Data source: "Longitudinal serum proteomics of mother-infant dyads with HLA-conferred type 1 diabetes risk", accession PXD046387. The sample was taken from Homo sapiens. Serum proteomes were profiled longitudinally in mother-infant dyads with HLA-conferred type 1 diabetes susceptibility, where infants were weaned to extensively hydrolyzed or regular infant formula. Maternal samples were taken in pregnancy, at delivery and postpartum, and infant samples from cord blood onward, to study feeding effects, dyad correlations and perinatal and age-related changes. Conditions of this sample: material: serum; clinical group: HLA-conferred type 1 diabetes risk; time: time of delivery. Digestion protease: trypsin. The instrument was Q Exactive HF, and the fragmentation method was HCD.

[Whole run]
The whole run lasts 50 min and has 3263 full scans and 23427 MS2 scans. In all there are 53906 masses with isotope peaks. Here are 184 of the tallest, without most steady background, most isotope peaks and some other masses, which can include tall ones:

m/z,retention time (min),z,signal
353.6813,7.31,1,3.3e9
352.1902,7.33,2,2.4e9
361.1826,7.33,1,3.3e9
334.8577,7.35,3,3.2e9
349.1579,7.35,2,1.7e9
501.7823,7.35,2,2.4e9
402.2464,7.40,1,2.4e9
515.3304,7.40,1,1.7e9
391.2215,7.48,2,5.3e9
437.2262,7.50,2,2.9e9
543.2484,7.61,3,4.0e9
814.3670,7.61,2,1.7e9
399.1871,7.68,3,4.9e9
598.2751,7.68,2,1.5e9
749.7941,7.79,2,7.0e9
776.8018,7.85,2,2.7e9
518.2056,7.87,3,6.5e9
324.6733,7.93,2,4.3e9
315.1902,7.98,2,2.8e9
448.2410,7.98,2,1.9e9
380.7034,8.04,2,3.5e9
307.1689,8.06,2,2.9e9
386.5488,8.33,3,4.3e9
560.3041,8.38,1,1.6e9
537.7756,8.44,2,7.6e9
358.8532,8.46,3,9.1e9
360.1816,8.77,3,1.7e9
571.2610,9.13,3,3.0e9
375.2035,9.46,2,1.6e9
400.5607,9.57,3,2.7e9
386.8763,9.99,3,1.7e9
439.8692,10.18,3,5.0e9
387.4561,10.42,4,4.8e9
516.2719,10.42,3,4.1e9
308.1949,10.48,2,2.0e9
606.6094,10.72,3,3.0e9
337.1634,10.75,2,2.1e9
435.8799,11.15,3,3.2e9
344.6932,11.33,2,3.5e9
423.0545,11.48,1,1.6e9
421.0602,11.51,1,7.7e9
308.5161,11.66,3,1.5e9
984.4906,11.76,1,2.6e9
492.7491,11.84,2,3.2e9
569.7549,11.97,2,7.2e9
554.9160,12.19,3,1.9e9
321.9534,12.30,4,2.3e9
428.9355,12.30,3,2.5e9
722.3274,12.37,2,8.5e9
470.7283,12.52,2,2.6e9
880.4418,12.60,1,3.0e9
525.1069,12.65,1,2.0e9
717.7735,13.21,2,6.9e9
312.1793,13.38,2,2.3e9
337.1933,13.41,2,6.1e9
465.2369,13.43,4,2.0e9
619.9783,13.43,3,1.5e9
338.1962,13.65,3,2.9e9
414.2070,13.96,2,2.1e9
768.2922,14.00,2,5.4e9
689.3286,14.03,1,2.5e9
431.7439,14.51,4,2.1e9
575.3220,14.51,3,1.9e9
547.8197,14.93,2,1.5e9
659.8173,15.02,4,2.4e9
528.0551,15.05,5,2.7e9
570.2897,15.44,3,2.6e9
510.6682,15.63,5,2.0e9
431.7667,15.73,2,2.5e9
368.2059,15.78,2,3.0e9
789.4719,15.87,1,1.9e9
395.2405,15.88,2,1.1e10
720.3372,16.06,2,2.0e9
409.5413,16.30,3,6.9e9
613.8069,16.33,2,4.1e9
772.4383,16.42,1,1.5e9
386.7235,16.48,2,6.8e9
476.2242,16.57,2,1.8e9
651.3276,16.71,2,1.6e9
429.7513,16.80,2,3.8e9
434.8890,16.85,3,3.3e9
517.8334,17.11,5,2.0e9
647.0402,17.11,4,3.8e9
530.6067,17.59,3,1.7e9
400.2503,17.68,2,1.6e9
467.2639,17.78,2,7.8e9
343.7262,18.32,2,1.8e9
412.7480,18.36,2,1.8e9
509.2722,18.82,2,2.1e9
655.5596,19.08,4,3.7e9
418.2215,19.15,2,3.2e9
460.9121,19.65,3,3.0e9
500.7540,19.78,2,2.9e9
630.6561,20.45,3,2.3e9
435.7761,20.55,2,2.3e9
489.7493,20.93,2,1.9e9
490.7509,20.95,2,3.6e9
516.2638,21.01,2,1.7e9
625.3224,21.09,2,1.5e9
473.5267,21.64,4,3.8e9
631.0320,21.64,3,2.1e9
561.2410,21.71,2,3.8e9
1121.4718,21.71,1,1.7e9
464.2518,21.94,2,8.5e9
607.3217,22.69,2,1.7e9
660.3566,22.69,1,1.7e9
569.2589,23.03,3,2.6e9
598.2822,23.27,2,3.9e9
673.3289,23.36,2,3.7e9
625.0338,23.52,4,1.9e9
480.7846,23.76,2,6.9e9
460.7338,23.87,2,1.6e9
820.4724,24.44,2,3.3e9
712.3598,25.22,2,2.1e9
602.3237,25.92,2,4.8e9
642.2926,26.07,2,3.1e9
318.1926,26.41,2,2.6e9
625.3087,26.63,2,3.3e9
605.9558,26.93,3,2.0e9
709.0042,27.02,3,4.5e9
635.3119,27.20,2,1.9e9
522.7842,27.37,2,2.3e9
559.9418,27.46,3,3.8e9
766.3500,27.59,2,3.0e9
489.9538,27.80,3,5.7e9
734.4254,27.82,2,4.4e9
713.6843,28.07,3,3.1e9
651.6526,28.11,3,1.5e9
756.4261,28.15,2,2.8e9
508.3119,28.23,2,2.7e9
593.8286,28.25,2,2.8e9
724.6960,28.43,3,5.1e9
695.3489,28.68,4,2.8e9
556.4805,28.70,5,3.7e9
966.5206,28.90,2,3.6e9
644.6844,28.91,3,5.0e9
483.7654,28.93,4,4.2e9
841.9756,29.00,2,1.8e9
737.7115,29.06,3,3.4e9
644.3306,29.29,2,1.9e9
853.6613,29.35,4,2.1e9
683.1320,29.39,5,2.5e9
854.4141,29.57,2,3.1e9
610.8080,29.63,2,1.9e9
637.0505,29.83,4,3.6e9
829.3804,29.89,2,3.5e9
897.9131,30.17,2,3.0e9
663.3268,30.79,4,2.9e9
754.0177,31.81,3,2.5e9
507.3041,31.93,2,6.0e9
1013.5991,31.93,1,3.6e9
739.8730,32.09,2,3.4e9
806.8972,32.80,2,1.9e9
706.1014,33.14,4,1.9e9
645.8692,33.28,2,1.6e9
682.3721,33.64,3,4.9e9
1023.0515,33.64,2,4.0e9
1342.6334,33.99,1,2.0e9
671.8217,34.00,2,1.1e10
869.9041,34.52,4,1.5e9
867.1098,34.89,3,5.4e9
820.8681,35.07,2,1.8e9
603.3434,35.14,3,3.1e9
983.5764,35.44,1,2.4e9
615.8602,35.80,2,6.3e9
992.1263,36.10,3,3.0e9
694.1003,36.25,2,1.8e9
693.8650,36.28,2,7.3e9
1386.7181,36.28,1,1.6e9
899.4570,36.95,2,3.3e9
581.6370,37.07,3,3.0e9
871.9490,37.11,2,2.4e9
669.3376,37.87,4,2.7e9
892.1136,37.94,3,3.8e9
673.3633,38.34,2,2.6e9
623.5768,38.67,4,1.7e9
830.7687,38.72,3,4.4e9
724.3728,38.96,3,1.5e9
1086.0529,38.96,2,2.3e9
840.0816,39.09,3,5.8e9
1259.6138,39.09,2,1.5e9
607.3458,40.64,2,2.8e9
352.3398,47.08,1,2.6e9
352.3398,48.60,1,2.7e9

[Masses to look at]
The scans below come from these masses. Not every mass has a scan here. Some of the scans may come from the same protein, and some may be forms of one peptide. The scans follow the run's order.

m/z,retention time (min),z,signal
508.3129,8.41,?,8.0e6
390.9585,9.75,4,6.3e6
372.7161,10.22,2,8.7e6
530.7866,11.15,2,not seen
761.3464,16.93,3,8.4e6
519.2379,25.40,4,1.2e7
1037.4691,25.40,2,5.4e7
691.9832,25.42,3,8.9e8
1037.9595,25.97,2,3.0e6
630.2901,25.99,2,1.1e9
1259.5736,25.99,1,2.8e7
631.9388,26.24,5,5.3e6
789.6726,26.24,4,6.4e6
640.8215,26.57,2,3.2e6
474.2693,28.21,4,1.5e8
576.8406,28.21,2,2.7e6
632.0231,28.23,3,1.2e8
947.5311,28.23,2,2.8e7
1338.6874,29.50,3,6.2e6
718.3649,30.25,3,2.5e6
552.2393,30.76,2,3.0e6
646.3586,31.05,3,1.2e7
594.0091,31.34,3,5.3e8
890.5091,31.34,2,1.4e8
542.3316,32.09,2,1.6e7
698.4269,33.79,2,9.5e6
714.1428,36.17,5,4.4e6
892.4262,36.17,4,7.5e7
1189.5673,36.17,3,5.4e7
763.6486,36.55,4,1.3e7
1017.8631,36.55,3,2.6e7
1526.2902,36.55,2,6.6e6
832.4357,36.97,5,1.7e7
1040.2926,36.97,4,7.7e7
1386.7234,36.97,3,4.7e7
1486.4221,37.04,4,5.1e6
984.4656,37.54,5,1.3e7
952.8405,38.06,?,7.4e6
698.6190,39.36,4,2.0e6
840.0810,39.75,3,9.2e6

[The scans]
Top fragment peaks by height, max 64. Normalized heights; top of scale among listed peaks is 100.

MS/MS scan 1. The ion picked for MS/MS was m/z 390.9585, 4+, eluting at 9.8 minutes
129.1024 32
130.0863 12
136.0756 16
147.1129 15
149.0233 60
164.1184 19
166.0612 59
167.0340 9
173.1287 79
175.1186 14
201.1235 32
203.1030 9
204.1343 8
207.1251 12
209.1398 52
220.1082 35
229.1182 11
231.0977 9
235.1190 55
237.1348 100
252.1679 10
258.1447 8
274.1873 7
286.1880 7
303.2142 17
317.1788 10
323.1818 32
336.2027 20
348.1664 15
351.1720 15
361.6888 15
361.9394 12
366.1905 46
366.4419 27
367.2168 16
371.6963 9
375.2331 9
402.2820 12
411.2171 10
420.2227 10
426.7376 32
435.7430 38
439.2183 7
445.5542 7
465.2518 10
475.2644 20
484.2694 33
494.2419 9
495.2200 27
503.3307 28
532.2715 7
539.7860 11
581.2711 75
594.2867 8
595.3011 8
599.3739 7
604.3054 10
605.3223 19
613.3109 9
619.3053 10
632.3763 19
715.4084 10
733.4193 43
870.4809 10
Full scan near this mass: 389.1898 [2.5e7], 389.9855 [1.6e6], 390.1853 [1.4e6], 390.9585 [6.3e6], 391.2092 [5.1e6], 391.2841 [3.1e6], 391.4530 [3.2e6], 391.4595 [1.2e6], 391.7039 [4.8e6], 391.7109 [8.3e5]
Assigned peaks:
y1	147.1129
y2	303.2142
y3	402.2820
y4	503.3307
y4++	252.1679
y5	632.3763
y6	733.4193
y6++	367.2168
y7	870.4809
y7++	435.7430
y8++	484.2694
y8+++	323.1818
y10++	613.3109
y12++++	366.1905
b2	237.1348
b3	336.2027
b5	594.2867
y1-H2O	129.1024
y1-NH3	130.0863
y2-NH3	286.1880
y6-H2O	715.4084
y7-H2O++	426.7376
y8-H2O++	475.2644
y9-H2O++	539.7860
y10-H2O++	604.3054
a2	209.1398
internal TV-CO	173.1287
internal TV	201.1235
internal TE-CO	203.1030
internal PH-CO	207.1251
internal VE	229.1182
internal TE	231.0977
internal PH	235.1190
internal HVEE	495.2200
y12++++ M+1	366.4419
Top hit: VHVEEPHTETVRK
Chance of being right: 99%
Source protein: Alpha-2-macroglobulin (A2M, P01023)

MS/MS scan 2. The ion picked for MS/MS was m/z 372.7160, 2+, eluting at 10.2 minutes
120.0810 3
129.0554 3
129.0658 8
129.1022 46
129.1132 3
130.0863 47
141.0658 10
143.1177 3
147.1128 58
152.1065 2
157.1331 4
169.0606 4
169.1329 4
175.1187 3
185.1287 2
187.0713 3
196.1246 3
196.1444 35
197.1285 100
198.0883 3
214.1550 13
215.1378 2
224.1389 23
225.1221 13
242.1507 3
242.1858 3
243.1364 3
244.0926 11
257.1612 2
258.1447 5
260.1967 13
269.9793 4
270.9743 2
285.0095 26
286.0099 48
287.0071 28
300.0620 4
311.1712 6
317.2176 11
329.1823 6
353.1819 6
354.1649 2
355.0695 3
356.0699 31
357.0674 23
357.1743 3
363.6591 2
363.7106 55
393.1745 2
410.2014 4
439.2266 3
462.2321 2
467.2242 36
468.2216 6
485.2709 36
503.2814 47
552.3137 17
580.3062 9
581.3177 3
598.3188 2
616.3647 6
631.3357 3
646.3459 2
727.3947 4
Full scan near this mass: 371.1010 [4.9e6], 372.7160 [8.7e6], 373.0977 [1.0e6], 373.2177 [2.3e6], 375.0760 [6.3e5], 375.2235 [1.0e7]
Assigned peaks:
y1	147.1128
y2	260.1967
y3	317.2176
y5	503.2814
y6	616.3647
b2	242.1507
b6	598.3188
y1-H2O	129.1022
y1-NH3	130.0863
y2-H2O	242.1858
y5-H2O	485.2709
y5-H2O++	243.1364
b2-H2O	224.1389
b2-NH3	225.1221
b3-H2O	353.1819
b3-NH3	354.1649
b4-H2O	410.2014
b5-H2O	467.2242
b6-H2O	580.3062
a2	214.1550
p-H2O++	363.7106
internal EG-H2O	169.0606
internal EG	187.0713
internal EGG	244.0926
internal LEGG	357.1743
Top hit: QLEGGLK
Chance of being right: 99%
Source protein: Alpha-2-macroglobulin (A2M, P01023)

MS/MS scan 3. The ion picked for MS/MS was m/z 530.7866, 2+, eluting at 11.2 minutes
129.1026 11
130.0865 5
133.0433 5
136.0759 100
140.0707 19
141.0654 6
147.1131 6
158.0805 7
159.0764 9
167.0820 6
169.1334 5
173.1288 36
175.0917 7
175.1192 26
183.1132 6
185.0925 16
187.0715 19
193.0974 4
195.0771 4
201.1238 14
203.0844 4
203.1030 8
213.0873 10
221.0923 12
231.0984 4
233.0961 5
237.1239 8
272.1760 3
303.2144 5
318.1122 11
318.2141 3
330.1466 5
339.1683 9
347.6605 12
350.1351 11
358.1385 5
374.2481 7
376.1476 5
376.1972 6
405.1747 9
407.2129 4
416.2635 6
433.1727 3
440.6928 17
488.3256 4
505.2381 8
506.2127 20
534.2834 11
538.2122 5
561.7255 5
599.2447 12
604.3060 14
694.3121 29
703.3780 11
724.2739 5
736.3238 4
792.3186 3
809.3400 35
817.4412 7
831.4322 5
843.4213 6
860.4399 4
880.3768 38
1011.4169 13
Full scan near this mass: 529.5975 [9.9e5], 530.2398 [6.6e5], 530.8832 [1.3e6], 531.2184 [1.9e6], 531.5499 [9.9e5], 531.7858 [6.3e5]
Assigned peaks:
y1	147.1131
y2	318.2141
b2	201.1238
y1-H2O	129.1026
y1-NH3	130.0865
y7-NH3	843.4213
b2-H2O	183.1132
a2	173.1288
Top hit: SLNEEAVK(carb)K
Chance of being right: 40%
Lower-ranked matches: other (60%)
Source protein: Alpha-2-macroglobulin (A2M, P01023), if the peptide is right

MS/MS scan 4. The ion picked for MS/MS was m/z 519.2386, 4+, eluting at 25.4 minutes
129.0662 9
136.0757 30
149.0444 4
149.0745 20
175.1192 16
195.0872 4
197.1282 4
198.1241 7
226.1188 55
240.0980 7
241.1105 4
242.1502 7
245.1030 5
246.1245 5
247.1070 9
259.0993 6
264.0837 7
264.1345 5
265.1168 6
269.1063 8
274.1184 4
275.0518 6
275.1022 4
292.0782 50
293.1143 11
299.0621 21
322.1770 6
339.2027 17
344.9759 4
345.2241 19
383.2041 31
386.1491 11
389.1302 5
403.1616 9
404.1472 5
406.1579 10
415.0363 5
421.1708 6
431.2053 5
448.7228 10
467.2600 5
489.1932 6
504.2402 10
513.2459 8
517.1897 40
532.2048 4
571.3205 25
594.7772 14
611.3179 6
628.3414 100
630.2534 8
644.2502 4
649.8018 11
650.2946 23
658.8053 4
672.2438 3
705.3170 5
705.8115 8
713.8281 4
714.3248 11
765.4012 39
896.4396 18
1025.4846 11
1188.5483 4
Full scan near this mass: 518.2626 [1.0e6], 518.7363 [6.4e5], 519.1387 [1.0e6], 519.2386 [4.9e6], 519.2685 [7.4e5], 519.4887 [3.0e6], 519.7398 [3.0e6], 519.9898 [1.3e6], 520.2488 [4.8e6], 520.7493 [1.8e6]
Assigned peaks:
y1	175.1192
y3	345.2241
y5	571.3205
y6	628.3414
y7	765.4012
y7++	383.2041
y8	896.4396
y8++	448.7228
y9	1025.4846
y9++	513.2459
y10	1188.5483
y10++	594.7772
y11++	658.8053
b2	292.0782
b3	389.1302
b4	517.1897
y6-NH3	611.3179
y9-H2O++	504.2402
y11-H2O++	649.8018
y11-NH3++	650.2946
y12-H2O++	713.8281
y12-NH3++	714.3248
a2	264.0837
a4	489.1932
internal HG	195.0872
internal PQ-CO	198.1241
internal PQ	226.1188
internal MH-CO	241.1105
internal QL	242.1502
internal YE-CO	265.1168
internal MH	269.1063
internal YE-H2O	275.1022
internal YE	293.1143
internal PQL	339.2027
internal C(cam)PQ	386.1491
internal QYE-H2O	403.1616
internal QYE	421.1708
internal PQLQ	467.2600
immonium Y	136.0757
Top hit: MC(cam)PQLQQYEMHGPEGLR
Chance of being right: 99%
Source protein: Alpha-2-macroglobulin (A2M, P01023)

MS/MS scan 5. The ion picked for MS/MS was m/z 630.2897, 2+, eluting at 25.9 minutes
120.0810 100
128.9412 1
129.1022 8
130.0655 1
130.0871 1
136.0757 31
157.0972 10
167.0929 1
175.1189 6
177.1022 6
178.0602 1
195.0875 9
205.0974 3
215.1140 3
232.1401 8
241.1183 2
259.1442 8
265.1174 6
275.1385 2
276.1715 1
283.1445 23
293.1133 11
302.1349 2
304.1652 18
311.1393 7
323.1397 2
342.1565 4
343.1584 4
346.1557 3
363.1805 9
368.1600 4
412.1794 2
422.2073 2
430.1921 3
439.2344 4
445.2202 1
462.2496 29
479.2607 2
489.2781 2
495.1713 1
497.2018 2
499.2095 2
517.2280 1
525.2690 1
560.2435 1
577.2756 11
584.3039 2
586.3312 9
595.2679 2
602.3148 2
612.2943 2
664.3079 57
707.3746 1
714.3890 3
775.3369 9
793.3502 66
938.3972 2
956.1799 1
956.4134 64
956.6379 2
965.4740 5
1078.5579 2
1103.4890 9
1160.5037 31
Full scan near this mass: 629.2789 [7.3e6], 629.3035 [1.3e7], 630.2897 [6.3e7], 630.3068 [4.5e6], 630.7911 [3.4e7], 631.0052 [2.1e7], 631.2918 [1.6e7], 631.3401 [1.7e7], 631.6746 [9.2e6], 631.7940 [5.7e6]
Assigned peaks:
y1	175.1189
y2	232.1401
y3	363.1805
y4	462.2496
y5	577.2756
y6	664.3079
y7	793.3502
y8	956.4134
y9	1103.4890
y10	1160.5037
b2	157.0972
b3	304.1652
y2-NH3	215.1140
y3-NH3	346.1557
y4-NH3	445.2202
y5-NH3	560.2435
y7-H2O	775.3369
y8-H2O	938.3972
a2	129.1022
a3	276.1715
internal GF-CO	177.1022
internal GF	205.0974
internal YE-CO	265.1174
internal FY-CO	283.1445
internal YE	293.1133
internal SDV	302.1349
internal FY	311.1393
internal GFY	368.1600
internal YESD	495.1713
internal GFYE	497.2018
immonium F	120.0810
immonium Y	136.0757
Top hit: VGFYESDVMGR
Chance of being right: 99%
Source protein: Alpha-2-macroglobulin (A2M, P01023)

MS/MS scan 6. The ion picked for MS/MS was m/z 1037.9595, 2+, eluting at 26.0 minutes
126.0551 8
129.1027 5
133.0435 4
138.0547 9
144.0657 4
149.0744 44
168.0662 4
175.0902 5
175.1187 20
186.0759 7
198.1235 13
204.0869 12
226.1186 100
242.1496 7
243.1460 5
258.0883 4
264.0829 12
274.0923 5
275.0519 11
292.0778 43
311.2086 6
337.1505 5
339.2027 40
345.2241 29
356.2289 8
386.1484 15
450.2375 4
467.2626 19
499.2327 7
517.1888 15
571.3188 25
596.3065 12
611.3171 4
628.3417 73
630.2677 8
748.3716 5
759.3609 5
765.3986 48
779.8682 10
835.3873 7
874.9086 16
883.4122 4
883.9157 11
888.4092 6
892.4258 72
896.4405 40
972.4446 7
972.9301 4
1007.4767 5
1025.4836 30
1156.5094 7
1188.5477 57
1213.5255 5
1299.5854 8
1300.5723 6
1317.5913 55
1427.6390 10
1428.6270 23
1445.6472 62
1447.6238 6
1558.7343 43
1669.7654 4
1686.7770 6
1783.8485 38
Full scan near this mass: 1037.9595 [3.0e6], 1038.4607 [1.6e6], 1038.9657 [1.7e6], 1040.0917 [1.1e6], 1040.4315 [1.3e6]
Compared with scan 4, this peptide measures about 0.98 Da heavier. The peaks in common include scan 4's y1, y3, y5, y6, y7, y8, y9 and y10.
Assigned peaks:
y1	175.1187
y3	345.2241
y5	571.3188
y6	628.3417
y7	765.3986
y8	896.4405
y9	1025.4836
y10	1188.5477
y11	1317.5913
y12	1445.6472
y13	1558.7343
y13++	779.8682
y14	1686.7770
y15	1783.8485
y15++	892.4258
y16++	972.4446
b2	292.0778
b4	517.1888
b5	630.2677
y6-NH3	611.3171
y7-NH3	748.3716
y9-H2O	1007.4767
y11-H2O	1299.5854
y11-NH3	1300.5723
y12-H2O	1427.6390
y12-NH3	1428.6270
y14-NH3	1669.7654
y14-NH3++	835.3873
y15-H2O++	883.4122
y15-NH3++	883.9157
a2	264.0829
internal PQ-CO	198.1235
internal PQ	226.1186
internal QL	242.1496
internal C(cam)P	258.0883
internal PQL	339.2027
internal C(cam)PQ	386.1484
internal PQLQ	467.2626
internal C(cam)PQL	499.2327
internal PQLQQ(deam)	596.3065
immonium C(cam)	133.0435
Top hit: MC(cam)PQLQQ(deam)YEMHGPEGLR
Chance of being right: 99%
Source protein: Alpha-2-macroglobulin (A2M, P01023)

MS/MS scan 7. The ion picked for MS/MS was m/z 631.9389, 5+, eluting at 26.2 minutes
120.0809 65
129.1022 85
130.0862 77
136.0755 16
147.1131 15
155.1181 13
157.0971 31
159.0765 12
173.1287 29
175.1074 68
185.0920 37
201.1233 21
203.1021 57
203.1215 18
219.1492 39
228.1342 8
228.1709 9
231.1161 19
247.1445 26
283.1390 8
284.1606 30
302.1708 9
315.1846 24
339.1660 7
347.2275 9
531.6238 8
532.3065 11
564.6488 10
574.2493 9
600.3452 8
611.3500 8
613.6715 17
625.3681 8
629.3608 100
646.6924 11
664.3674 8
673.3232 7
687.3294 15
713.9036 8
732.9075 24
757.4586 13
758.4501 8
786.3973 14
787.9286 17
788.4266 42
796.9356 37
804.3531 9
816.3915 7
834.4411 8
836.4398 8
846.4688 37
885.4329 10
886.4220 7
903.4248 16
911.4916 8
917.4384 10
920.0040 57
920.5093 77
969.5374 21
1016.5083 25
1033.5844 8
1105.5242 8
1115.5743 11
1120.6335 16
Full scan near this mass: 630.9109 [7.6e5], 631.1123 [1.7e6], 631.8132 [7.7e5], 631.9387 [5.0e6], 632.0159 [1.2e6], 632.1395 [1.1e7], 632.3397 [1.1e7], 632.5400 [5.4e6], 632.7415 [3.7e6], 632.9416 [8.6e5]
Assigned peaks:
y1	147.1131
y3	347.2275
y5	532.3065
y6	629.3608
y6++	315.1846
y7	757.4586
y10	1120.6335
y13++	732.9075
y14++	796.9356
y14+++	531.6238
y15++	846.4688
y15+++	564.6488
y16++	920.0040
y16+++	613.6715
y17++	969.5374
y17+++	646.6924
b2	203.1021
b3	302.1708
b10	1105.5242
y1-H2O	129.1022
y1-NH3	130.0862
y2-H2O	228.1709
y6-H2O	611.3500
y14-H2O++	787.9286
y14-NH3++	788.4266
y16-NH3++	911.4916
b2-H2O	185.0920
b3-H2O	284.1606
a2	175.1074
internal TV-CO	173.1287
internal TV	201.1233
internal VM-CO	203.1215
internal VF-CO	219.1492
internal VQ	228.1342
internal VM	231.1161
internal VF	247.1445
internal PGQ	283.1390
immonium F	120.0809
immonium Y	136.0755
y16++ M+1	920.5093
Top hit: TTVMVKNEDSLVFVQTDKSIYKPGQTVK
Chance of being right: 99%
Source protein: Alpha-2-macroglobulin (A2M, P01023)

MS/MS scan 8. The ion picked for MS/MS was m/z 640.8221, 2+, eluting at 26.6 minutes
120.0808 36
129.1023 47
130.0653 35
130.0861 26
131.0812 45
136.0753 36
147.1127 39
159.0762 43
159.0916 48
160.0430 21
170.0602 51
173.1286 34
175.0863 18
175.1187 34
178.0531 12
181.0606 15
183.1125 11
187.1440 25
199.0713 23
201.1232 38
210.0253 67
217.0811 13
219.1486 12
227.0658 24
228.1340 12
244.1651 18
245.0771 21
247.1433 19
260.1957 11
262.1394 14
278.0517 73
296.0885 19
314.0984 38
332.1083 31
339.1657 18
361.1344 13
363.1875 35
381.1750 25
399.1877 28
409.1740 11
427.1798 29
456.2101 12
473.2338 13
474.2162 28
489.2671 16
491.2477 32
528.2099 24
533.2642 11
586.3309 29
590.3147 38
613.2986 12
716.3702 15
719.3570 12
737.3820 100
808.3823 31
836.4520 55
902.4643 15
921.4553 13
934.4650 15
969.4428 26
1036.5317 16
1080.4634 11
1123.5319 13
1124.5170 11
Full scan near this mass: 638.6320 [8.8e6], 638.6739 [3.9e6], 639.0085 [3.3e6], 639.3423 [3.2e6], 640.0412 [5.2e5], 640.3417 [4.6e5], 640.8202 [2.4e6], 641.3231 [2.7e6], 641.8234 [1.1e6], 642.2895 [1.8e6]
Assigned peaks:
y1	147.1127
y2	262.1394
y3	363.1875
y4	491.2477
y5	590.3147
y6	737.3820
y7	836.4520
b2	245.0771
b3	332.1083
y1-H2O	129.1023
y1-NH3	130.0861
y4-H2O	473.2338
y4-NH3	474.2162
b2-H2O	227.0658
b3-H2O	314.0984
b4-H2O	427.1798
a2	217.0811
immonium F	120.0808
Top hit: EDSLVFVQTDK
Chance of being right: 99%
Source protein: Alpha-2-macroglobulin (A2M, P01023)

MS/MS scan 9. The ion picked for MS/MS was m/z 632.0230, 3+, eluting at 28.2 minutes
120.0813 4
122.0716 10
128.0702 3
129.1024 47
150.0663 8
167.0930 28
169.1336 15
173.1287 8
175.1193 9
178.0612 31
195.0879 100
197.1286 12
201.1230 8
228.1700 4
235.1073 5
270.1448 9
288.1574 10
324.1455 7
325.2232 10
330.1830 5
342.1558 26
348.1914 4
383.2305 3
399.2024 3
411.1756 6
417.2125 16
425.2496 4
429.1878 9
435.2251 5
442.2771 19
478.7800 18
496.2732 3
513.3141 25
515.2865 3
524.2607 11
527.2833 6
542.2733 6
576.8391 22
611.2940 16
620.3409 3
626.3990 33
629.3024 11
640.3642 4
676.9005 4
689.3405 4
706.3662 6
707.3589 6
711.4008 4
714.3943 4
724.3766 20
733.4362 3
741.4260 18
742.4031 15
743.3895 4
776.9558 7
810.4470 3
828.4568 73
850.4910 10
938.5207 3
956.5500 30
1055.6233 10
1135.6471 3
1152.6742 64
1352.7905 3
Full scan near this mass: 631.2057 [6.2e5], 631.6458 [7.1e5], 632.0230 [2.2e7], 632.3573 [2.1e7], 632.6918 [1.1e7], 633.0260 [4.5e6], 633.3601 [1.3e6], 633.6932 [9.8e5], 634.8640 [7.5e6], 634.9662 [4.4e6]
Assigned peaks:
y1	175.1193
y4	442.2771
y5	513.3141
y6	626.3990
y7	741.4260
y8	828.4568
y9	956.5500
y9++	478.7800
y10	1055.6233
y11	1152.6742
y11++	576.8391
y13	1352.7905
y13++	676.9005
y14++	733.4362
y15++	776.9558
y16++	850.4910
b2	195.0879
b3	342.1558
b4	429.1878
b5	542.2733
b6	629.3024
y4-NH3	425.2496
y8-H2O	810.4470
b3-H2O	324.1455
b4-H2O	411.1756
b5-H2O	524.2607
b6-H2O	611.2940
b7-H2O	724.3766
a2	167.0930
internal PV-CO	169.1336
internal SI-CO	173.1287
internal PV	197.1286
internal SI	201.1230
internal VK	228.1700
internal FS	235.1073
internal SIS-H2O	270.1448
internal SIS	288.1574
internal PVK	325.2232
internal FSI-H2O	330.1830
internal FSI	348.1914
internal FSIS	435.2251
internal PVKSD	527.2833
internal PVKSDI	640.3642
immonium F	120.0813
Top hit: GHFSISIPVKSDIAPVAR
Chance of being right: 99%
Source protein: Alpha-2-macroglobulin (A2M, P01023)

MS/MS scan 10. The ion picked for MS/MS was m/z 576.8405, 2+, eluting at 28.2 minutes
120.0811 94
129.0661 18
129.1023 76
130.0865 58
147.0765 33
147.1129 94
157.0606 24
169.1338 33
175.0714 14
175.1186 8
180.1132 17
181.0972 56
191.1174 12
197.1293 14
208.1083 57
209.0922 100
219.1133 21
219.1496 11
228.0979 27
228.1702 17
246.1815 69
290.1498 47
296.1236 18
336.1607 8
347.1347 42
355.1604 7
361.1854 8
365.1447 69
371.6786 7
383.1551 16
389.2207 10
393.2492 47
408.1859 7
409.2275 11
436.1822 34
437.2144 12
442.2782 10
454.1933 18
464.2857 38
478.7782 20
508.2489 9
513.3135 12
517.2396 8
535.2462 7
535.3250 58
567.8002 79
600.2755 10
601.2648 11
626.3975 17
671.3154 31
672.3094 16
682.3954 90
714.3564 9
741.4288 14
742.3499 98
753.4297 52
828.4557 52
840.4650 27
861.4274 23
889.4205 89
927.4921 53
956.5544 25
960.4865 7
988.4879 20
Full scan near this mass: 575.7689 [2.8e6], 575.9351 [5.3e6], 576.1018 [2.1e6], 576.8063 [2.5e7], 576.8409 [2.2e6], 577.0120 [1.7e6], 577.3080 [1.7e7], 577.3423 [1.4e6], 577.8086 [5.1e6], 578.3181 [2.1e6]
Against scan 9, the neutral mass is about 741.38 Da lighter. The two peak together, so the shorter may have broken off the longer in the ion source. The peaks in common include that scan's y1, y4, y5, y6, y7, y8, y9 and y9++.
Assigned peaks:
y1	175.1186
y4	442.2782
y5	513.3135
y6	626.3975
y7	741.4288
y8	828.4557
y9	956.5544
y9++	478.7782
b2	197.1293
a2	169.1338
Top hit: PVKSDIAPVAR
Chance of being right: 90%
Source protein: Alpha-2-macroglobulin (A2M, P01023)

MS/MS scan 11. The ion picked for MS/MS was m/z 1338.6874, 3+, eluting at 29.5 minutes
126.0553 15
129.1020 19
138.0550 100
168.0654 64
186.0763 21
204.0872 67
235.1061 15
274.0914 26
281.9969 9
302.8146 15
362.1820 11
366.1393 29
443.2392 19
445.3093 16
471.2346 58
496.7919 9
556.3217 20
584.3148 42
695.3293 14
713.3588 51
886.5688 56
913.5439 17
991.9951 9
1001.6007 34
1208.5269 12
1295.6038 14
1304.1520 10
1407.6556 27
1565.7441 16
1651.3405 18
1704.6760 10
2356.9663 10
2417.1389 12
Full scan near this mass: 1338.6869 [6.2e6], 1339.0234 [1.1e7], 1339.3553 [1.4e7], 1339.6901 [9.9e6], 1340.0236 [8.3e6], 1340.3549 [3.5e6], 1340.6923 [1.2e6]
Assigned peaks:
y4	445.3093
y9	886.5688
y10	1001.6007
y17++	913.5439
y30++	1651.3405
b2	235.1061
b4	471.2346
b5	584.3148
b6	713.3588
b12	1407.6556
y1-H2O	129.1020
b12-H2O++	695.3293
a4	443.2392
a5	556.3217
Top hit: SFVHLEPMSHELPC(cam)GHTQTVQAHYILN(deam)GGTLLGLKK
Chance of being right: 90%
Source protein: Alpha-2-macroglobulin (A2M, P01023)

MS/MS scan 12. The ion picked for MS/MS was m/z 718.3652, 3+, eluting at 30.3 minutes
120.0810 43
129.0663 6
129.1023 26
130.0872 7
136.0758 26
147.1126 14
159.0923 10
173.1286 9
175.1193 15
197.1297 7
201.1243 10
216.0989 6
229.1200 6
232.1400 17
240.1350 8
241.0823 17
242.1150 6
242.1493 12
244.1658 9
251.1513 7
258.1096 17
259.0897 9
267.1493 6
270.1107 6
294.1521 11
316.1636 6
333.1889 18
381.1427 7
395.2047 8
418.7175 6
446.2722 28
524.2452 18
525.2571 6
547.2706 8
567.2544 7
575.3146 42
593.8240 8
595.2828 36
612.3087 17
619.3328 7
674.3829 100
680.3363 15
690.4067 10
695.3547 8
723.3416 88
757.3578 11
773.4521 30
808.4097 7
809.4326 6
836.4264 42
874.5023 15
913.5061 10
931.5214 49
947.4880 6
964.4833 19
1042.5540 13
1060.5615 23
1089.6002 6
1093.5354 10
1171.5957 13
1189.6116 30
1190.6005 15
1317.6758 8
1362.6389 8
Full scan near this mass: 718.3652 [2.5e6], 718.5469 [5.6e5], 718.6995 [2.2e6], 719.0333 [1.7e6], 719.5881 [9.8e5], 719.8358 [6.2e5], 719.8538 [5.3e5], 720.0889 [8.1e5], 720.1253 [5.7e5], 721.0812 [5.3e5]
Assigned peaks:
y1	175.1193
y2	232.1400
y3	333.1889
y4	446.2722
y5	575.3146
y6	674.3829
y7	773.4521
y8	874.5023
y9	931.5214
y10	1060.5615
y11	1189.6116
y12	1317.6758
b2	294.1521
b3	395.2047
b4	524.2452
b5	595.2828
b6	723.3416
b7	836.4264
b7++	418.7175
b8	964.4833
b9	1093.5354
b9++	547.2706
y3-NH3	316.1636
y9-H2O	913.5061
y10-H2O	1042.5540
y11-H2O	1171.5957
b12-H2O	1362.6389
a1	129.1023
internal TV-CO	173.1286
internal TV	201.1243
internal VE	229.1200
internal QI	242.1493
internal QE	258.1096
Top hit: (carb)-LHTEAQIQEEGTVVELTGR
Chance of being right: 85%
Lower-ranked matches: other (15%)
Source protein: Alpha-2-macroglobulin (A2M, P01023)

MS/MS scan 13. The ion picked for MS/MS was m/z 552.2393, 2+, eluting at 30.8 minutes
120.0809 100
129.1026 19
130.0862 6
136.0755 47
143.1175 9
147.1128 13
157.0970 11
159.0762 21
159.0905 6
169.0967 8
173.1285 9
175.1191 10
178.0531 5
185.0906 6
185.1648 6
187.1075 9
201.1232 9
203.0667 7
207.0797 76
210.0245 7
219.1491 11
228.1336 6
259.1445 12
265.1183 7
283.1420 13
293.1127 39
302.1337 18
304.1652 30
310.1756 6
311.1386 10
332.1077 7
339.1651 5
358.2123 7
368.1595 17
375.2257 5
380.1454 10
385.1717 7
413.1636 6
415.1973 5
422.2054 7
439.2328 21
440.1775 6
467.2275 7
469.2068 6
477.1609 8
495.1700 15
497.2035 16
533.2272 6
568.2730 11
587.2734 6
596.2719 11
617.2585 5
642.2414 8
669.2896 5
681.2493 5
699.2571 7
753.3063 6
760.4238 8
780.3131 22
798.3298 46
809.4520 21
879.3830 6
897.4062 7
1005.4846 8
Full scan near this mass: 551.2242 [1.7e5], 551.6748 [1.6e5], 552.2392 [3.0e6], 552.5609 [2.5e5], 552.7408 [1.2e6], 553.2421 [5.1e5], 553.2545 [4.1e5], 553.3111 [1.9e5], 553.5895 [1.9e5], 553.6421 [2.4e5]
Against scan 5, the neutral mass is about 156.10 Da lighter. The peaks in common include scan 5's b2 and b3. Moved by the same mass: scan 5's y3 to 207.0797 (y2 here).
Assigned peaks:
y2	207.0797
b2	157.0970
b3	304.1652
b4	467.2275
b5	596.2719
b7	798.3298
b8	897.4062
b7-H2O	780.3131
b8-H2O	879.3830
a2	129.1026
a4	439.2328
a5	568.2730
internal SD	203.0667
internal YE-CO	265.1183
internal FY-CO	283.1420
internal YE	293.1127
internal SDV	302.1337
internal FY	311.1386
internal ESD	332.1077
internal GFY	368.1595
internal YES	380.1454
internal YESD	495.1700
internal GFYE	497.2035
immonium F	120.0809
immonium Y	136.0755
Top hit: VGFYESDVMG
Chance of being right: 99%
Source protein: Alpha-2-macroglobulin (A2M, P01023)

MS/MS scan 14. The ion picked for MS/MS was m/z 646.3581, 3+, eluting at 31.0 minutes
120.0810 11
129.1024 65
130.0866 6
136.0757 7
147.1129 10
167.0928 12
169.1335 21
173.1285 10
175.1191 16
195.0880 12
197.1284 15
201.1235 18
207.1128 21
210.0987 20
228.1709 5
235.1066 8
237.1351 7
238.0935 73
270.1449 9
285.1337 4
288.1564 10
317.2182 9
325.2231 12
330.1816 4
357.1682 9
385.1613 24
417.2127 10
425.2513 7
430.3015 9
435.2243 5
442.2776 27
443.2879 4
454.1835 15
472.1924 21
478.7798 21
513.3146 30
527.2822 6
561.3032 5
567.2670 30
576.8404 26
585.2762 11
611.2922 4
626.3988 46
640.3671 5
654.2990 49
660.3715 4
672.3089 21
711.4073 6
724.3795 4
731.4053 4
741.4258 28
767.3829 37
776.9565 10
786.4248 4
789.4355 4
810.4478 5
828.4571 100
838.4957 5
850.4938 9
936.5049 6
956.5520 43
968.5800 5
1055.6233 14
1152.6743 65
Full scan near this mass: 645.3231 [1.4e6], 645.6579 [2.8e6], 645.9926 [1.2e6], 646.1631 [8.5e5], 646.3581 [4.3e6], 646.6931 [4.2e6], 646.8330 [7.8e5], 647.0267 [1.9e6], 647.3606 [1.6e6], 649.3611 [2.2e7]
Relative to scan 9, this peptide measures about 43.01 Da heavier. Recurring here: scan 9's y8, y9, y9++, y10, y11, y11++, y15++ and y16++. Moved by the same mass: scan 9's b2 to 238.0935, b3 to 385.1613, b4 to 472.1924, b5 to 585.2762, b6 to 672.3089.
Assigned peaks:
y1	175.1191
y4	442.2776
y5	513.3146
y6	626.3988
y7	741.4258
y8	828.4571
y9	956.5520
y9++	478.7798
y10	1055.6233
y11	1152.6743
y11++	576.8404
y15++	776.9565
y16++	850.4938
b2	238.0935
b3	385.1613
b4	472.1924
b5	585.2762
b6	672.3089
y4-NH3	425.2513
y8-H2O	810.4478
b4-H2O	454.1835
b5-H2O	567.2670
b6-H2O	654.2990
b7-H2O	767.3829
a2	210.0987
a3	357.1682
internal PV-CO	169.1335
internal SI-CO	173.1285
internal PV	197.1284
internal SI	201.1235
internal FS-CO	207.1128
internal VK	228.1709
internal FS	235.1066
internal SIS-H2O	270.1449
internal HF	285.1337
internal SIS	288.1564
internal PVK	325.2231
internal FSIS	435.2243
internal PVKSD	527.2822
internal PVKSDI	640.3671
immonium F	120.0810
Top hit: (carb)-GHFSISIPVKSDIAPVAR
Chance of being right: 90%
Source protein: Alpha-2-macroglobulin (A2M, P01023)

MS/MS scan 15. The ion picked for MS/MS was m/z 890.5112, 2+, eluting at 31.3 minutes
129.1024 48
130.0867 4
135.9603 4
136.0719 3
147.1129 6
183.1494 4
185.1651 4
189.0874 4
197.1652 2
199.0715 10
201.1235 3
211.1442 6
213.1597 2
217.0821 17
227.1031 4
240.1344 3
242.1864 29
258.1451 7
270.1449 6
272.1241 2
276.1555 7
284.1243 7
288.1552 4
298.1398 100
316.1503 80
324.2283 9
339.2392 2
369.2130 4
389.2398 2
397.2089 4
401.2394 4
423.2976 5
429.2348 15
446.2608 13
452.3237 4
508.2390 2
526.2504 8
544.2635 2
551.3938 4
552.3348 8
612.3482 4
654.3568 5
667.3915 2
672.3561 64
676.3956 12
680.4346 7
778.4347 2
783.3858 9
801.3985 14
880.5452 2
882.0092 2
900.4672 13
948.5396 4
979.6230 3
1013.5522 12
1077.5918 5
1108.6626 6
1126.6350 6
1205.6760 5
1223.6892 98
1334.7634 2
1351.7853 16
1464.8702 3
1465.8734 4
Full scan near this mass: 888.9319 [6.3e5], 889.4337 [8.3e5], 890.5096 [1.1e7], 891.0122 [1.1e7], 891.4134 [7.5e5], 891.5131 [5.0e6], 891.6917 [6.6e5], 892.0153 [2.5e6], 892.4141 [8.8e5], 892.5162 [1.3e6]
Assigned peaks:
y1	147.1129
y2	276.1555
y3	389.2398
y4	446.2608
y6	672.3561
y7	801.3985
y8	900.4672
y9	1013.5522
y10	1126.6350
y11	1223.6892
y11++	612.3482
y12	1351.7853
y12++	676.3956
y13	1464.8702
b2	217.0821
b3	316.1503
b4	429.2348
b8	880.5452
b9	979.6230
b10	1108.6626
b12	1334.7634
y1-H2O	129.1024
y1-NH3	130.0867
y2-H2O	258.1451
y7-H2O	783.3858
y11-H2O	1205.6760
y12-H2O++	667.3915
b2-H2O	199.0715
b3-H2O	298.1398
a2	189.0874
a3	288.1552
a4	401.2394
internal PL-CO	183.1494
internal VI-CO	185.1651
internal TV	201.1235
internal PL	211.1442
internal VI	213.1597
internal EP	227.1031
internal IK	242.1864
internal PEG	284.1243
internal PLL	324.2283
internal IKP	339.2392
internal PEGL	397.2089
internal PLLV	423.2976
internal IKPL	452.3237
internal PEGLE	526.2504
y13 M+1	1465.8734
Top hit: DTVIKPLLVEPEGLEK
Chance of being right: 99%
Source protein: Alpha-2-macroglobulin (A2M, P01023)

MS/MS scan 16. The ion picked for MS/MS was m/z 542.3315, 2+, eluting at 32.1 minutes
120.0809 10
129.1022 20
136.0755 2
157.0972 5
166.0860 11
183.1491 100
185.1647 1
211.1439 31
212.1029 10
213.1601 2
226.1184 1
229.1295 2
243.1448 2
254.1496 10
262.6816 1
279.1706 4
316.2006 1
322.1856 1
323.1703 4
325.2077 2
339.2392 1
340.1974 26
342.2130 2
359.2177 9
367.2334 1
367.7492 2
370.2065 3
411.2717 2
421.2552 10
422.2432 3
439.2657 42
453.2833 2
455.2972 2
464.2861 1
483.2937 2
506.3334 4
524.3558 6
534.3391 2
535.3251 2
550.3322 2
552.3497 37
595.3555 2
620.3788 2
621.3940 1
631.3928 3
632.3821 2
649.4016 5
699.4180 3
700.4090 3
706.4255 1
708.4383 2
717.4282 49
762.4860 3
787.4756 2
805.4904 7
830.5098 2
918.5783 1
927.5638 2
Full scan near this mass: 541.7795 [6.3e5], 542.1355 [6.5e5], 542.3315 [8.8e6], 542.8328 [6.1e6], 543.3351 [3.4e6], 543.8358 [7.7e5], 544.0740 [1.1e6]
Assigned peaks:
y1	166.0860
y2	279.1706
y4	506.3334
y5	620.3788
y6	717.4282
y6++	359.2177
y7	830.5098
y8	927.5638
b2	157.0972
b3	254.1496
b4	367.2334
b5	464.2861
b7	706.4255
b8	805.4904
b9	918.5783
y6-NH3	700.4090
b8-H2O	787.4756
a2	129.1022
a4	339.2392
internal PNK	340.1974
internal NKV	342.2130
internal PNKV	439.2657
internal IPNK	453.2833
internal NKVI	455.2972
internal PIPNK	550.3322
internal PNKVI	552.3497
internal PIPNKV	649.4016
immonium F	120.0809
Top hit: GVPIPNKVIF
Chance of being right: 99%
Source protein: Alpha-2-macroglobulin (A2M, P01023)

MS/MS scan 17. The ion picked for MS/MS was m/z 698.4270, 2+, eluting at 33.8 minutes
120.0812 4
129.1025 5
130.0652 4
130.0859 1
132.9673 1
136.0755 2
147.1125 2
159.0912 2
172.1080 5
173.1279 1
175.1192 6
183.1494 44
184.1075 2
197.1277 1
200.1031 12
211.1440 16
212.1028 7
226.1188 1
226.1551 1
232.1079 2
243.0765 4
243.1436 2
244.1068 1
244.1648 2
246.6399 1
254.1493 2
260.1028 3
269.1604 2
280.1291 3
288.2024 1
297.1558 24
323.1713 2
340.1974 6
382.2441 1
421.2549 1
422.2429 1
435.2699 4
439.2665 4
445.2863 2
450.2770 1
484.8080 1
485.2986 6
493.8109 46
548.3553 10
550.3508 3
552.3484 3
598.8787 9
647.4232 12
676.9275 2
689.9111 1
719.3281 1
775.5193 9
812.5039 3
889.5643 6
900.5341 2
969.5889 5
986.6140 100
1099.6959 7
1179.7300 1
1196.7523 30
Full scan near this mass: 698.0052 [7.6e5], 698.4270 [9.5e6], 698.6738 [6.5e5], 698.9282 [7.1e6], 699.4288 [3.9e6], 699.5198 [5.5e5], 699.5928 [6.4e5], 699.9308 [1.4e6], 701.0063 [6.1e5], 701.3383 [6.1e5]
Assigned peaks:
y1	175.1192
y2	288.2024
y3	435.2699
y4	548.3553
y5	647.4232
y6	775.5193
y7	889.5643
y7++	445.2863
y8	986.6140
y8++	493.8109
y9	1099.6959
y9++	550.3508
y10	1196.7523
y10++	598.8787
b2	200.1031
b3	297.1558
y8-NH3	969.5889
y8-NH3++	485.2986
y10-NH3	1179.7300
a2	172.1080
a3	269.1604
p-NH3++	689.9111
internal PI-CO	183.1494
internal PN-CO	184.1075
internal VP	197.1277
internal PI	211.1440
internal PN	212.1028
internal NK	243.1436
internal PNK	340.1974
internal PIPN	422.2429
internal PNKV	439.2665
internal PNKVI	552.3484
immonium F	120.0812
Top hit: (carb)-GVPIPNKVIFIR
Chance of being right: 85%
Lower-ranked matches: other (15%)
Source protein: Alpha-2-macroglobulin (A2M, P01023)

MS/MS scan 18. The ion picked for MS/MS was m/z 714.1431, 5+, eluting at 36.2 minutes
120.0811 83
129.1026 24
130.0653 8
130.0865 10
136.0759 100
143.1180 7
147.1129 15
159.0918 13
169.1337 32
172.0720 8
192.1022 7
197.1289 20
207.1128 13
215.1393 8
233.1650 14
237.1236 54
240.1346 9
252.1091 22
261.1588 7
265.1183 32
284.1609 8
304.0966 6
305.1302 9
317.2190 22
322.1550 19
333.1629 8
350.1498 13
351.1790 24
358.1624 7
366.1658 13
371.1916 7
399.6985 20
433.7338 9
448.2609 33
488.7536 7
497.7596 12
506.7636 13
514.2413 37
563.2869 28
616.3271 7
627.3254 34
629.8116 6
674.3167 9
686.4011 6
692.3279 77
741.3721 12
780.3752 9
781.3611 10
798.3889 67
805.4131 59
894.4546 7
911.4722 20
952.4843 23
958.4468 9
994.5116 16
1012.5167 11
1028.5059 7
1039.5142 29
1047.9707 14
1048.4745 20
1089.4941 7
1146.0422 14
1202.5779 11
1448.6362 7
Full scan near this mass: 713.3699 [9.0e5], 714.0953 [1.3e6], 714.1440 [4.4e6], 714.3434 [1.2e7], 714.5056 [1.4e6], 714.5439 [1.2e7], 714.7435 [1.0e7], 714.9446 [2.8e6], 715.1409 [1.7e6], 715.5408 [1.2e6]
Assigned peaks:
y1	147.1129
y3	317.2190
y4	448.2609
y5	563.2869
y6	692.3279
y7	805.4131
y8	952.4843
y9	1039.5142
y10	1202.5779
y12	1448.6362
y18++	1047.9707
y20++	1146.0422
b2	252.1091
b3	351.1790
b4	514.2413
b5	627.3254
b6	741.3721
b6++	371.1916
b7	798.3889
b7++	399.6985
b8	911.4722
b9	1012.5167
b9++	506.7636
y1-H2O	129.1026
y1-NH3	130.0865
y6-H2O	674.3167
b3-H2O	333.1629
b7-H2O	780.3752
b7-NH3	781.3611
b8-NH3	894.4546
b9-H2O	994.5116
b9-H2O++	497.7596
b11-H2O++	629.8116
internal PV-CO	169.1337
internal NG	172.0720
internal PV	197.1289
internal IT	215.1393
internal FL-CO	233.1650
internal TY-CO	237.1236
internal FL	261.1588
internal TY	265.1183
internal PVS	284.1609
internal DMG	304.0966
internal LED	358.1624
internal TYT	366.1658
immonium F	120.0811
immonium Y	136.0759
y18++ M+1	1048.4745
Top hit: HNVYINGITYTPVSSTNEKDMYSFLEDMGLK
Chance of being right: 99%
Source protein: Alpha-2-macroglobulin (A2M, P01023)

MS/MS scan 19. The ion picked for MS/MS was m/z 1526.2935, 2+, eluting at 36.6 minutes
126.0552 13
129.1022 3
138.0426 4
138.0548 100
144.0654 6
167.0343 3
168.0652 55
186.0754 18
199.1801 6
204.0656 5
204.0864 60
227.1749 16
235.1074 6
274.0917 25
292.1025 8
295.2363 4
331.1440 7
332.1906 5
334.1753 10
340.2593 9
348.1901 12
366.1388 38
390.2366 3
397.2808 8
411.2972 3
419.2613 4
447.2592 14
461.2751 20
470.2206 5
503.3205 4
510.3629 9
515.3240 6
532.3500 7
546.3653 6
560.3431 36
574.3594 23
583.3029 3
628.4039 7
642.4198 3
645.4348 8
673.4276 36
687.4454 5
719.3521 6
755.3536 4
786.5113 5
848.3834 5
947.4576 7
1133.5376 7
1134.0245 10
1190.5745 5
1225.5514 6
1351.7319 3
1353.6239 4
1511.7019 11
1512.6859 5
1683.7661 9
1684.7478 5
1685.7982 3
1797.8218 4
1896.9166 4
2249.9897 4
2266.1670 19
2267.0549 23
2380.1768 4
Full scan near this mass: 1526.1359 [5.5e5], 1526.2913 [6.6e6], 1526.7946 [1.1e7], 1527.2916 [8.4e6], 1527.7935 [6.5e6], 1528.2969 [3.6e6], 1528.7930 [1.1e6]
Assigned peaks:
y3	332.1906
y6	719.3521
y7	848.3834
y8	947.4576
y10	1225.5514
y11	1353.6239
y13	1511.7019
y15	1683.7661
y21++	1133.5376
b2	227.1749
b3	340.2593
b4	503.3205
b5	574.3594
b6	673.4276
b7	786.5113
y1-H2O	129.1022
a2	199.1801
a5	546.3653
a6	645.4348
internal YAV	334.1753
internal IYA	348.1901
internal LIY	390.2366
internal IYAV	447.2592
internal LIYA	461.2751
internal PTGDV	470.2206
Top hit: LLIYAVLPTGDVIGDSAKYDVENC(cam)LANK
Chance of being right: 99%
Source protein: Alpha-2-macroglobulin (A2M, P01023)

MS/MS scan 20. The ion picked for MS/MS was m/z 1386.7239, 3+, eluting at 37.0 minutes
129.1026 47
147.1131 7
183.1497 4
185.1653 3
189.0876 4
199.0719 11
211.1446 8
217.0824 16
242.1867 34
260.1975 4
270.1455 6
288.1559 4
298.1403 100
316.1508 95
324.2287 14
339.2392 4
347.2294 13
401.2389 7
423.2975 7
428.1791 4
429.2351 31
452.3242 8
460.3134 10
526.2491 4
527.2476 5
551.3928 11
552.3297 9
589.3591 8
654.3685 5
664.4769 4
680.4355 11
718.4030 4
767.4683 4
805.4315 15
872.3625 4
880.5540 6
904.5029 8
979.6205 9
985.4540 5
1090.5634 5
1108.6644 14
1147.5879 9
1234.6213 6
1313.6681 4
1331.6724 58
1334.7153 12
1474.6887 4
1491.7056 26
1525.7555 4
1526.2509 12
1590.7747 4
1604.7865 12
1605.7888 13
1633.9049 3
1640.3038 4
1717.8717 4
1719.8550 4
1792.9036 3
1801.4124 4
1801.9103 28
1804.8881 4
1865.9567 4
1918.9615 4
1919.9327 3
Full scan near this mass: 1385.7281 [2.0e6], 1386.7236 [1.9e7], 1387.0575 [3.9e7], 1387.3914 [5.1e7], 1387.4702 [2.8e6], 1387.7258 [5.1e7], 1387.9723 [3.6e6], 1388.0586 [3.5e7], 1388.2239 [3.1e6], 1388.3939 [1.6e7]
Against scan 15, this peptide measures about 2378.14 Da heavier. Recurring here: that scan's b2, b3, b4, b8, b9, b10 and y1. Moved by the same mass, divided by the ion's charge: scan 15's y11++ to 1801.4124 (y33++ here).
Assigned peaks:
y1	147.1131
y2	260.1975
y3	347.2294
y4	460.3134
y5	589.3591
y6	718.4030
y7	805.4315
y8	904.5029
y10	1090.5634
y11	1147.5879
y12	1234.6213
y13	1331.6724
y14	1491.7056
y15	1604.7865
y16	1717.8717
y17	1804.8881
y18	1918.9615
y28++	1525.7555
y33++	1801.4124
b2	217.0824
b3	316.1508
b4	429.2351
b7	767.4683
b8	880.5540
b9	979.6205
b10	1108.6644
b15	1633.9049
y1-H2O	129.1026
y2-H2O	242.1867
y13-H2O	1313.6681
y14-NH3	1474.6887
y33-NH3++	1792.9036
b2-H2O	199.0719
b3-H2O	298.1403
a2	189.0876
a3	288.1559
a4	401.2389
internal PL-CO	183.1497
internal PL	211.1446
internal PLL	324.2287
internal IKP	339.2392
internal PLLV	423.2975
internal PSGGE	428.1791
internal IKPL	452.3242
internal PEGLE	526.2491
internal PSGGEV	527.2476
y28++ M+1	1526.2509
y15 M+1	1605.7888
Top hit: DTVIKPLLVEPEGLEKETTFNSLLC(cam)PSGGEVSEELSLK
Chance of being right: 99%
Source protein: Alpha-2-macroglobulin (A2M, P01023)

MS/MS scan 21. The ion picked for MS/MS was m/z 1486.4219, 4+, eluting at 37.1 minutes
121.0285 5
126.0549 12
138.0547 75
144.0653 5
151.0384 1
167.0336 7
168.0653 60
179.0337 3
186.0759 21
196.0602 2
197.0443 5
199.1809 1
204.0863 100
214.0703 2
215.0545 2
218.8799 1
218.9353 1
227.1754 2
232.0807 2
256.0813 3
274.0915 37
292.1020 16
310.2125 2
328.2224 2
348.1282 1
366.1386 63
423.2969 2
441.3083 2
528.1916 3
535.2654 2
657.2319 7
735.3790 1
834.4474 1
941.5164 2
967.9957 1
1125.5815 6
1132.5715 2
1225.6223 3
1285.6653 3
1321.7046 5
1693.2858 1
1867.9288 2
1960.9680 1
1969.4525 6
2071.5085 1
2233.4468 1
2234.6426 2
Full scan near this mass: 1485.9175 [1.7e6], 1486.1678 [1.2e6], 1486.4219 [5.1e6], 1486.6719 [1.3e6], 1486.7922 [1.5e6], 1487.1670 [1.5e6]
Assigned peaks: none made
Top hit: unidentified

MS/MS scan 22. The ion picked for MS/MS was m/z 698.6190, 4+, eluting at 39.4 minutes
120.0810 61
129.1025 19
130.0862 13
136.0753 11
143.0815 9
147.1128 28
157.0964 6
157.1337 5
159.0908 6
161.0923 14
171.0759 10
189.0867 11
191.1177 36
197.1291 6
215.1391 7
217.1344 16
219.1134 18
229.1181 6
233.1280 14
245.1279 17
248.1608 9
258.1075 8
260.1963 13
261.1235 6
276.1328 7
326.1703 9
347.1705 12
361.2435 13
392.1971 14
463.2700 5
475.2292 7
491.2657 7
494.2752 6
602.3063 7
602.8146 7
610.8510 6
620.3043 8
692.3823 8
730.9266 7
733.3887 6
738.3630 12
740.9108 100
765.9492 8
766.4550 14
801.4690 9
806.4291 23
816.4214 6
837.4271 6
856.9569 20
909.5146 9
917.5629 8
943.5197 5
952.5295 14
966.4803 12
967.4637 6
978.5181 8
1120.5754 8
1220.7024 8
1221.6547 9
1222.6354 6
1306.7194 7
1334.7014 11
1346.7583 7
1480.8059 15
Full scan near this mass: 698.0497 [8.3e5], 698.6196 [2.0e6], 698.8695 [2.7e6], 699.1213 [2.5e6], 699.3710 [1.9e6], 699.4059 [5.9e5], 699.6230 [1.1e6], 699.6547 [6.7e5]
Assigned peaks:
y1	147.1128
y2	260.1963
y3	361.2435
y11	1220.7024
y11++	610.8510
y12++	692.3823
y13	1480.8059
y13++	740.9108
y13+++	494.2752
y14++	806.4291
y15++	856.9569
b2	219.1134
b3	347.1705
b6	738.3630
b7	837.4271
b8	966.4803
y1-H2O	129.1025
y1-NH3	130.0862
a2	191.1177
internal LT-H2O	197.1291
internal LT	215.1391
internal PF-CO	217.1344
internal VE	229.1181
internal PY-CO	233.1280
internal PF	245.1279
internal GEA	258.1075
internal PY	261.1235
internal FQ	276.1328
internal PFF	392.1971
internal PFFV	491.2657
internal PFFVE	620.3043
internal PFFVEL	733.3887
immonium F	120.0810
immonium Y	136.0753
Top hit: AFQPFFVELTMPYSVIRGEAFTLK
Chance of being right: 99%
Source protein: Alpha-2-macroglobulin (A2M, P01023)

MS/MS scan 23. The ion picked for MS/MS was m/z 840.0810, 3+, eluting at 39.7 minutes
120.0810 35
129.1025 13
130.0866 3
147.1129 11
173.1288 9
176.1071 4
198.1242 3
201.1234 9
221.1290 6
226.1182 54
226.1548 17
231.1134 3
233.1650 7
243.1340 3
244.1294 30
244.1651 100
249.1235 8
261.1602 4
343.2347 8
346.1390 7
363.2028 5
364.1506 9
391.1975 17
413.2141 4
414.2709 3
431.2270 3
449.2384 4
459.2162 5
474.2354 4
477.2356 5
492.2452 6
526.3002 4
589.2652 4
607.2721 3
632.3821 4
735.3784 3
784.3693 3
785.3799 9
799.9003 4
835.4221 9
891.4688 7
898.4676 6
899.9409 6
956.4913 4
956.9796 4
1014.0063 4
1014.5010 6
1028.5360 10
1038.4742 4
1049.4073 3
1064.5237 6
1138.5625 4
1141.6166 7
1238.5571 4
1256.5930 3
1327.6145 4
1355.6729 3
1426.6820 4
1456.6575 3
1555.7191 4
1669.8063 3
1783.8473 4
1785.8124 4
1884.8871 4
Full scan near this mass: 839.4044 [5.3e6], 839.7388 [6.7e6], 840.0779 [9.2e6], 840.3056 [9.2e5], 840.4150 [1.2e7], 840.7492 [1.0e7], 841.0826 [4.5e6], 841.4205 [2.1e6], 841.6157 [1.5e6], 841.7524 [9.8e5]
Assigned peaks:
y1	147.1129
y2	244.1651
y3	343.2347
y4	414.2709
y6	632.3821
y8	891.4688
y9	1028.5360
y10	1141.6166
y13++	735.3784
y14++	799.9003
y15++	835.4221
y16++	899.9409
y17++	956.4913
y18++	1014.0063
y19++	1064.5237
b2	244.1294
b3	391.1975
b4	492.2452
b5	607.2721
y1-H2O	129.1025
y1-NH3	130.0866
y2-H2O	226.1548
b2-H2O	226.1182
b4-H2O	474.2354
b5-H2O	589.2652
a3	363.2028
internal FT-CO	221.1290
internal FT-H2O	231.1134
internal LF-CO	233.1650
internal LE	243.1340
internal FT	249.1235
internal LF	261.1602
internal FTD-H2O	346.1390
internal FTD	364.1506
internal LFTD	477.2356
immonium F	120.0810
y18++ M+1	1014.5010
Top hit: (carb)-SLFTDLEAENDVLHC(cam)VAFAVPK
Chance of being right: 90%
Source protein: Alpha-2-macroglobulin (A2M, P01023)

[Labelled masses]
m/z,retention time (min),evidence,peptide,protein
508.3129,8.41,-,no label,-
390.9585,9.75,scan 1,VHVEEPHTETVRK,A2M
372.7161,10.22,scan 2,QLEGGLK,A2M
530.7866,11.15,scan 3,SLNEEAVK(carb)K (only a guess),"A2M, if the peptide is right"
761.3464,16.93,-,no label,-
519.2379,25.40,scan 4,MC(cam)PQLQQYEMHGPEGLR,A2M
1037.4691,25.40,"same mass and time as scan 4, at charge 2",MC(cam)PQLQQYEMHGPEGLR,A2M
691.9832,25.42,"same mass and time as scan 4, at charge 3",MC(cam)PQLQQYEMHGPEGLR,A2M
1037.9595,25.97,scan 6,MC(cam)PQLQQ(deam)YEMHGPEGLR,A2M
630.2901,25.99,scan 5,VGFYESDVMGR,A2M
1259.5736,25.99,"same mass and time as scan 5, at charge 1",VGFYESDVMGR,A2M
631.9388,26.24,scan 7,TTVMVKNEDSLVFVQTDKSIYKPGQTVK,A2M
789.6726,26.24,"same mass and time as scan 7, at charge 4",TTVMVKNEDSLVFVQTDKSIYKPGQTVK,A2M
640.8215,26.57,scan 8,EDSLVFVQTDK,A2M
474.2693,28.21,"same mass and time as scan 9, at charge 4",GHFSISIPVKSDIAPVAR,A2M
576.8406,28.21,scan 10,PVKSDIAPVAR,A2M
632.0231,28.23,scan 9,GHFSISIPVKSDIAPVAR,A2M
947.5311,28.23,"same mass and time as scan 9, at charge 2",GHFSISIPVKSDIAPVAR,A2M
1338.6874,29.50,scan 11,SFVHLEPMSHELPC(cam)GHTQTVQAHYILN(deam)GGTLLGLKK,A2M
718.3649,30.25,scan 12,(carb)-LHTEAQIQEEGTVVELTGR,A2M
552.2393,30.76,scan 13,VGFYESDVMG,A2M
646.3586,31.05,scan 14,(carb)-GHFSISIPVKSDIAPVAR,A2M
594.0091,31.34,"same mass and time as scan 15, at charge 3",DTVIKPLLVEPEGLEK,A2M
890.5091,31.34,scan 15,DTVIKPLLVEPEGLEK,A2M
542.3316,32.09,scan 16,GVPIPNKVIF,A2M
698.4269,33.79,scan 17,(carb)-GVPIPNKVIFIR,A2M
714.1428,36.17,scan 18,HNVYINGITYTPVSSTNEKDMYSFLEDMGLK,A2M
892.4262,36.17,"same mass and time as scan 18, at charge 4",HNVYINGITYTPVSSTNEKDMYSFLEDMGLK,A2M
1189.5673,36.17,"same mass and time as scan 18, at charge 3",HNVYINGITYTPVSSTNEKDMYSFLEDMGLK,A2M
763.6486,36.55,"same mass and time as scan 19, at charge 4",LLIYAVLPTGDVIGDSAKYDVENC(cam)LANK,A2M
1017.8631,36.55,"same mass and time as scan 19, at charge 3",LLIYAVLPTGDVIGDSAKYDVENC(cam)LANK,A2M
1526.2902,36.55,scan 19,LLIYAVLPTGDVIGDSAKYDVENC(cam)LANK,A2M
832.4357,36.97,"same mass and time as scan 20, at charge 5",DTVIKPLLVEPEGLEKETTFNSLLC(cam)PSGGEVSEELSLK,A2M
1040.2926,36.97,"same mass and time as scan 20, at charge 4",DTVIKPLLVEPEGLEKETTFNSLLC(cam)PSGGEVSEELSLK,A2M
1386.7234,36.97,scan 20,DTVIKPLLVEPEGLEKETTFNSLLC(cam)PSGGEVSEELSLK,A2M
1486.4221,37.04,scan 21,no label,-
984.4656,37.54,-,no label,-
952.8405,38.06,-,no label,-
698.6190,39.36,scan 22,AFQPFFVELTMPYSVIRGEAFTLK,A2M
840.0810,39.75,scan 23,(carb)-SLFTDLEAENDVLHC(cam)VAFAVPK,A2M

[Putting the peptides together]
- Scans 1, 2, 4, 5, 6, 7, 8, 9, 10, 11, 12, 13, 14, 15, 16, 17, 18, 19, 20, 22 and 23: 19 peptides of Alpha-2-macroglobulin (A2M, P01023). These scans cover residues 72-93, 118-145, 182-188, 320-338, 376-387, 457-492, 522-567, 646-676, 688-715, 721-733, 788-811 and 897-934 of its 1474 residues. Scan 3 may belong here too.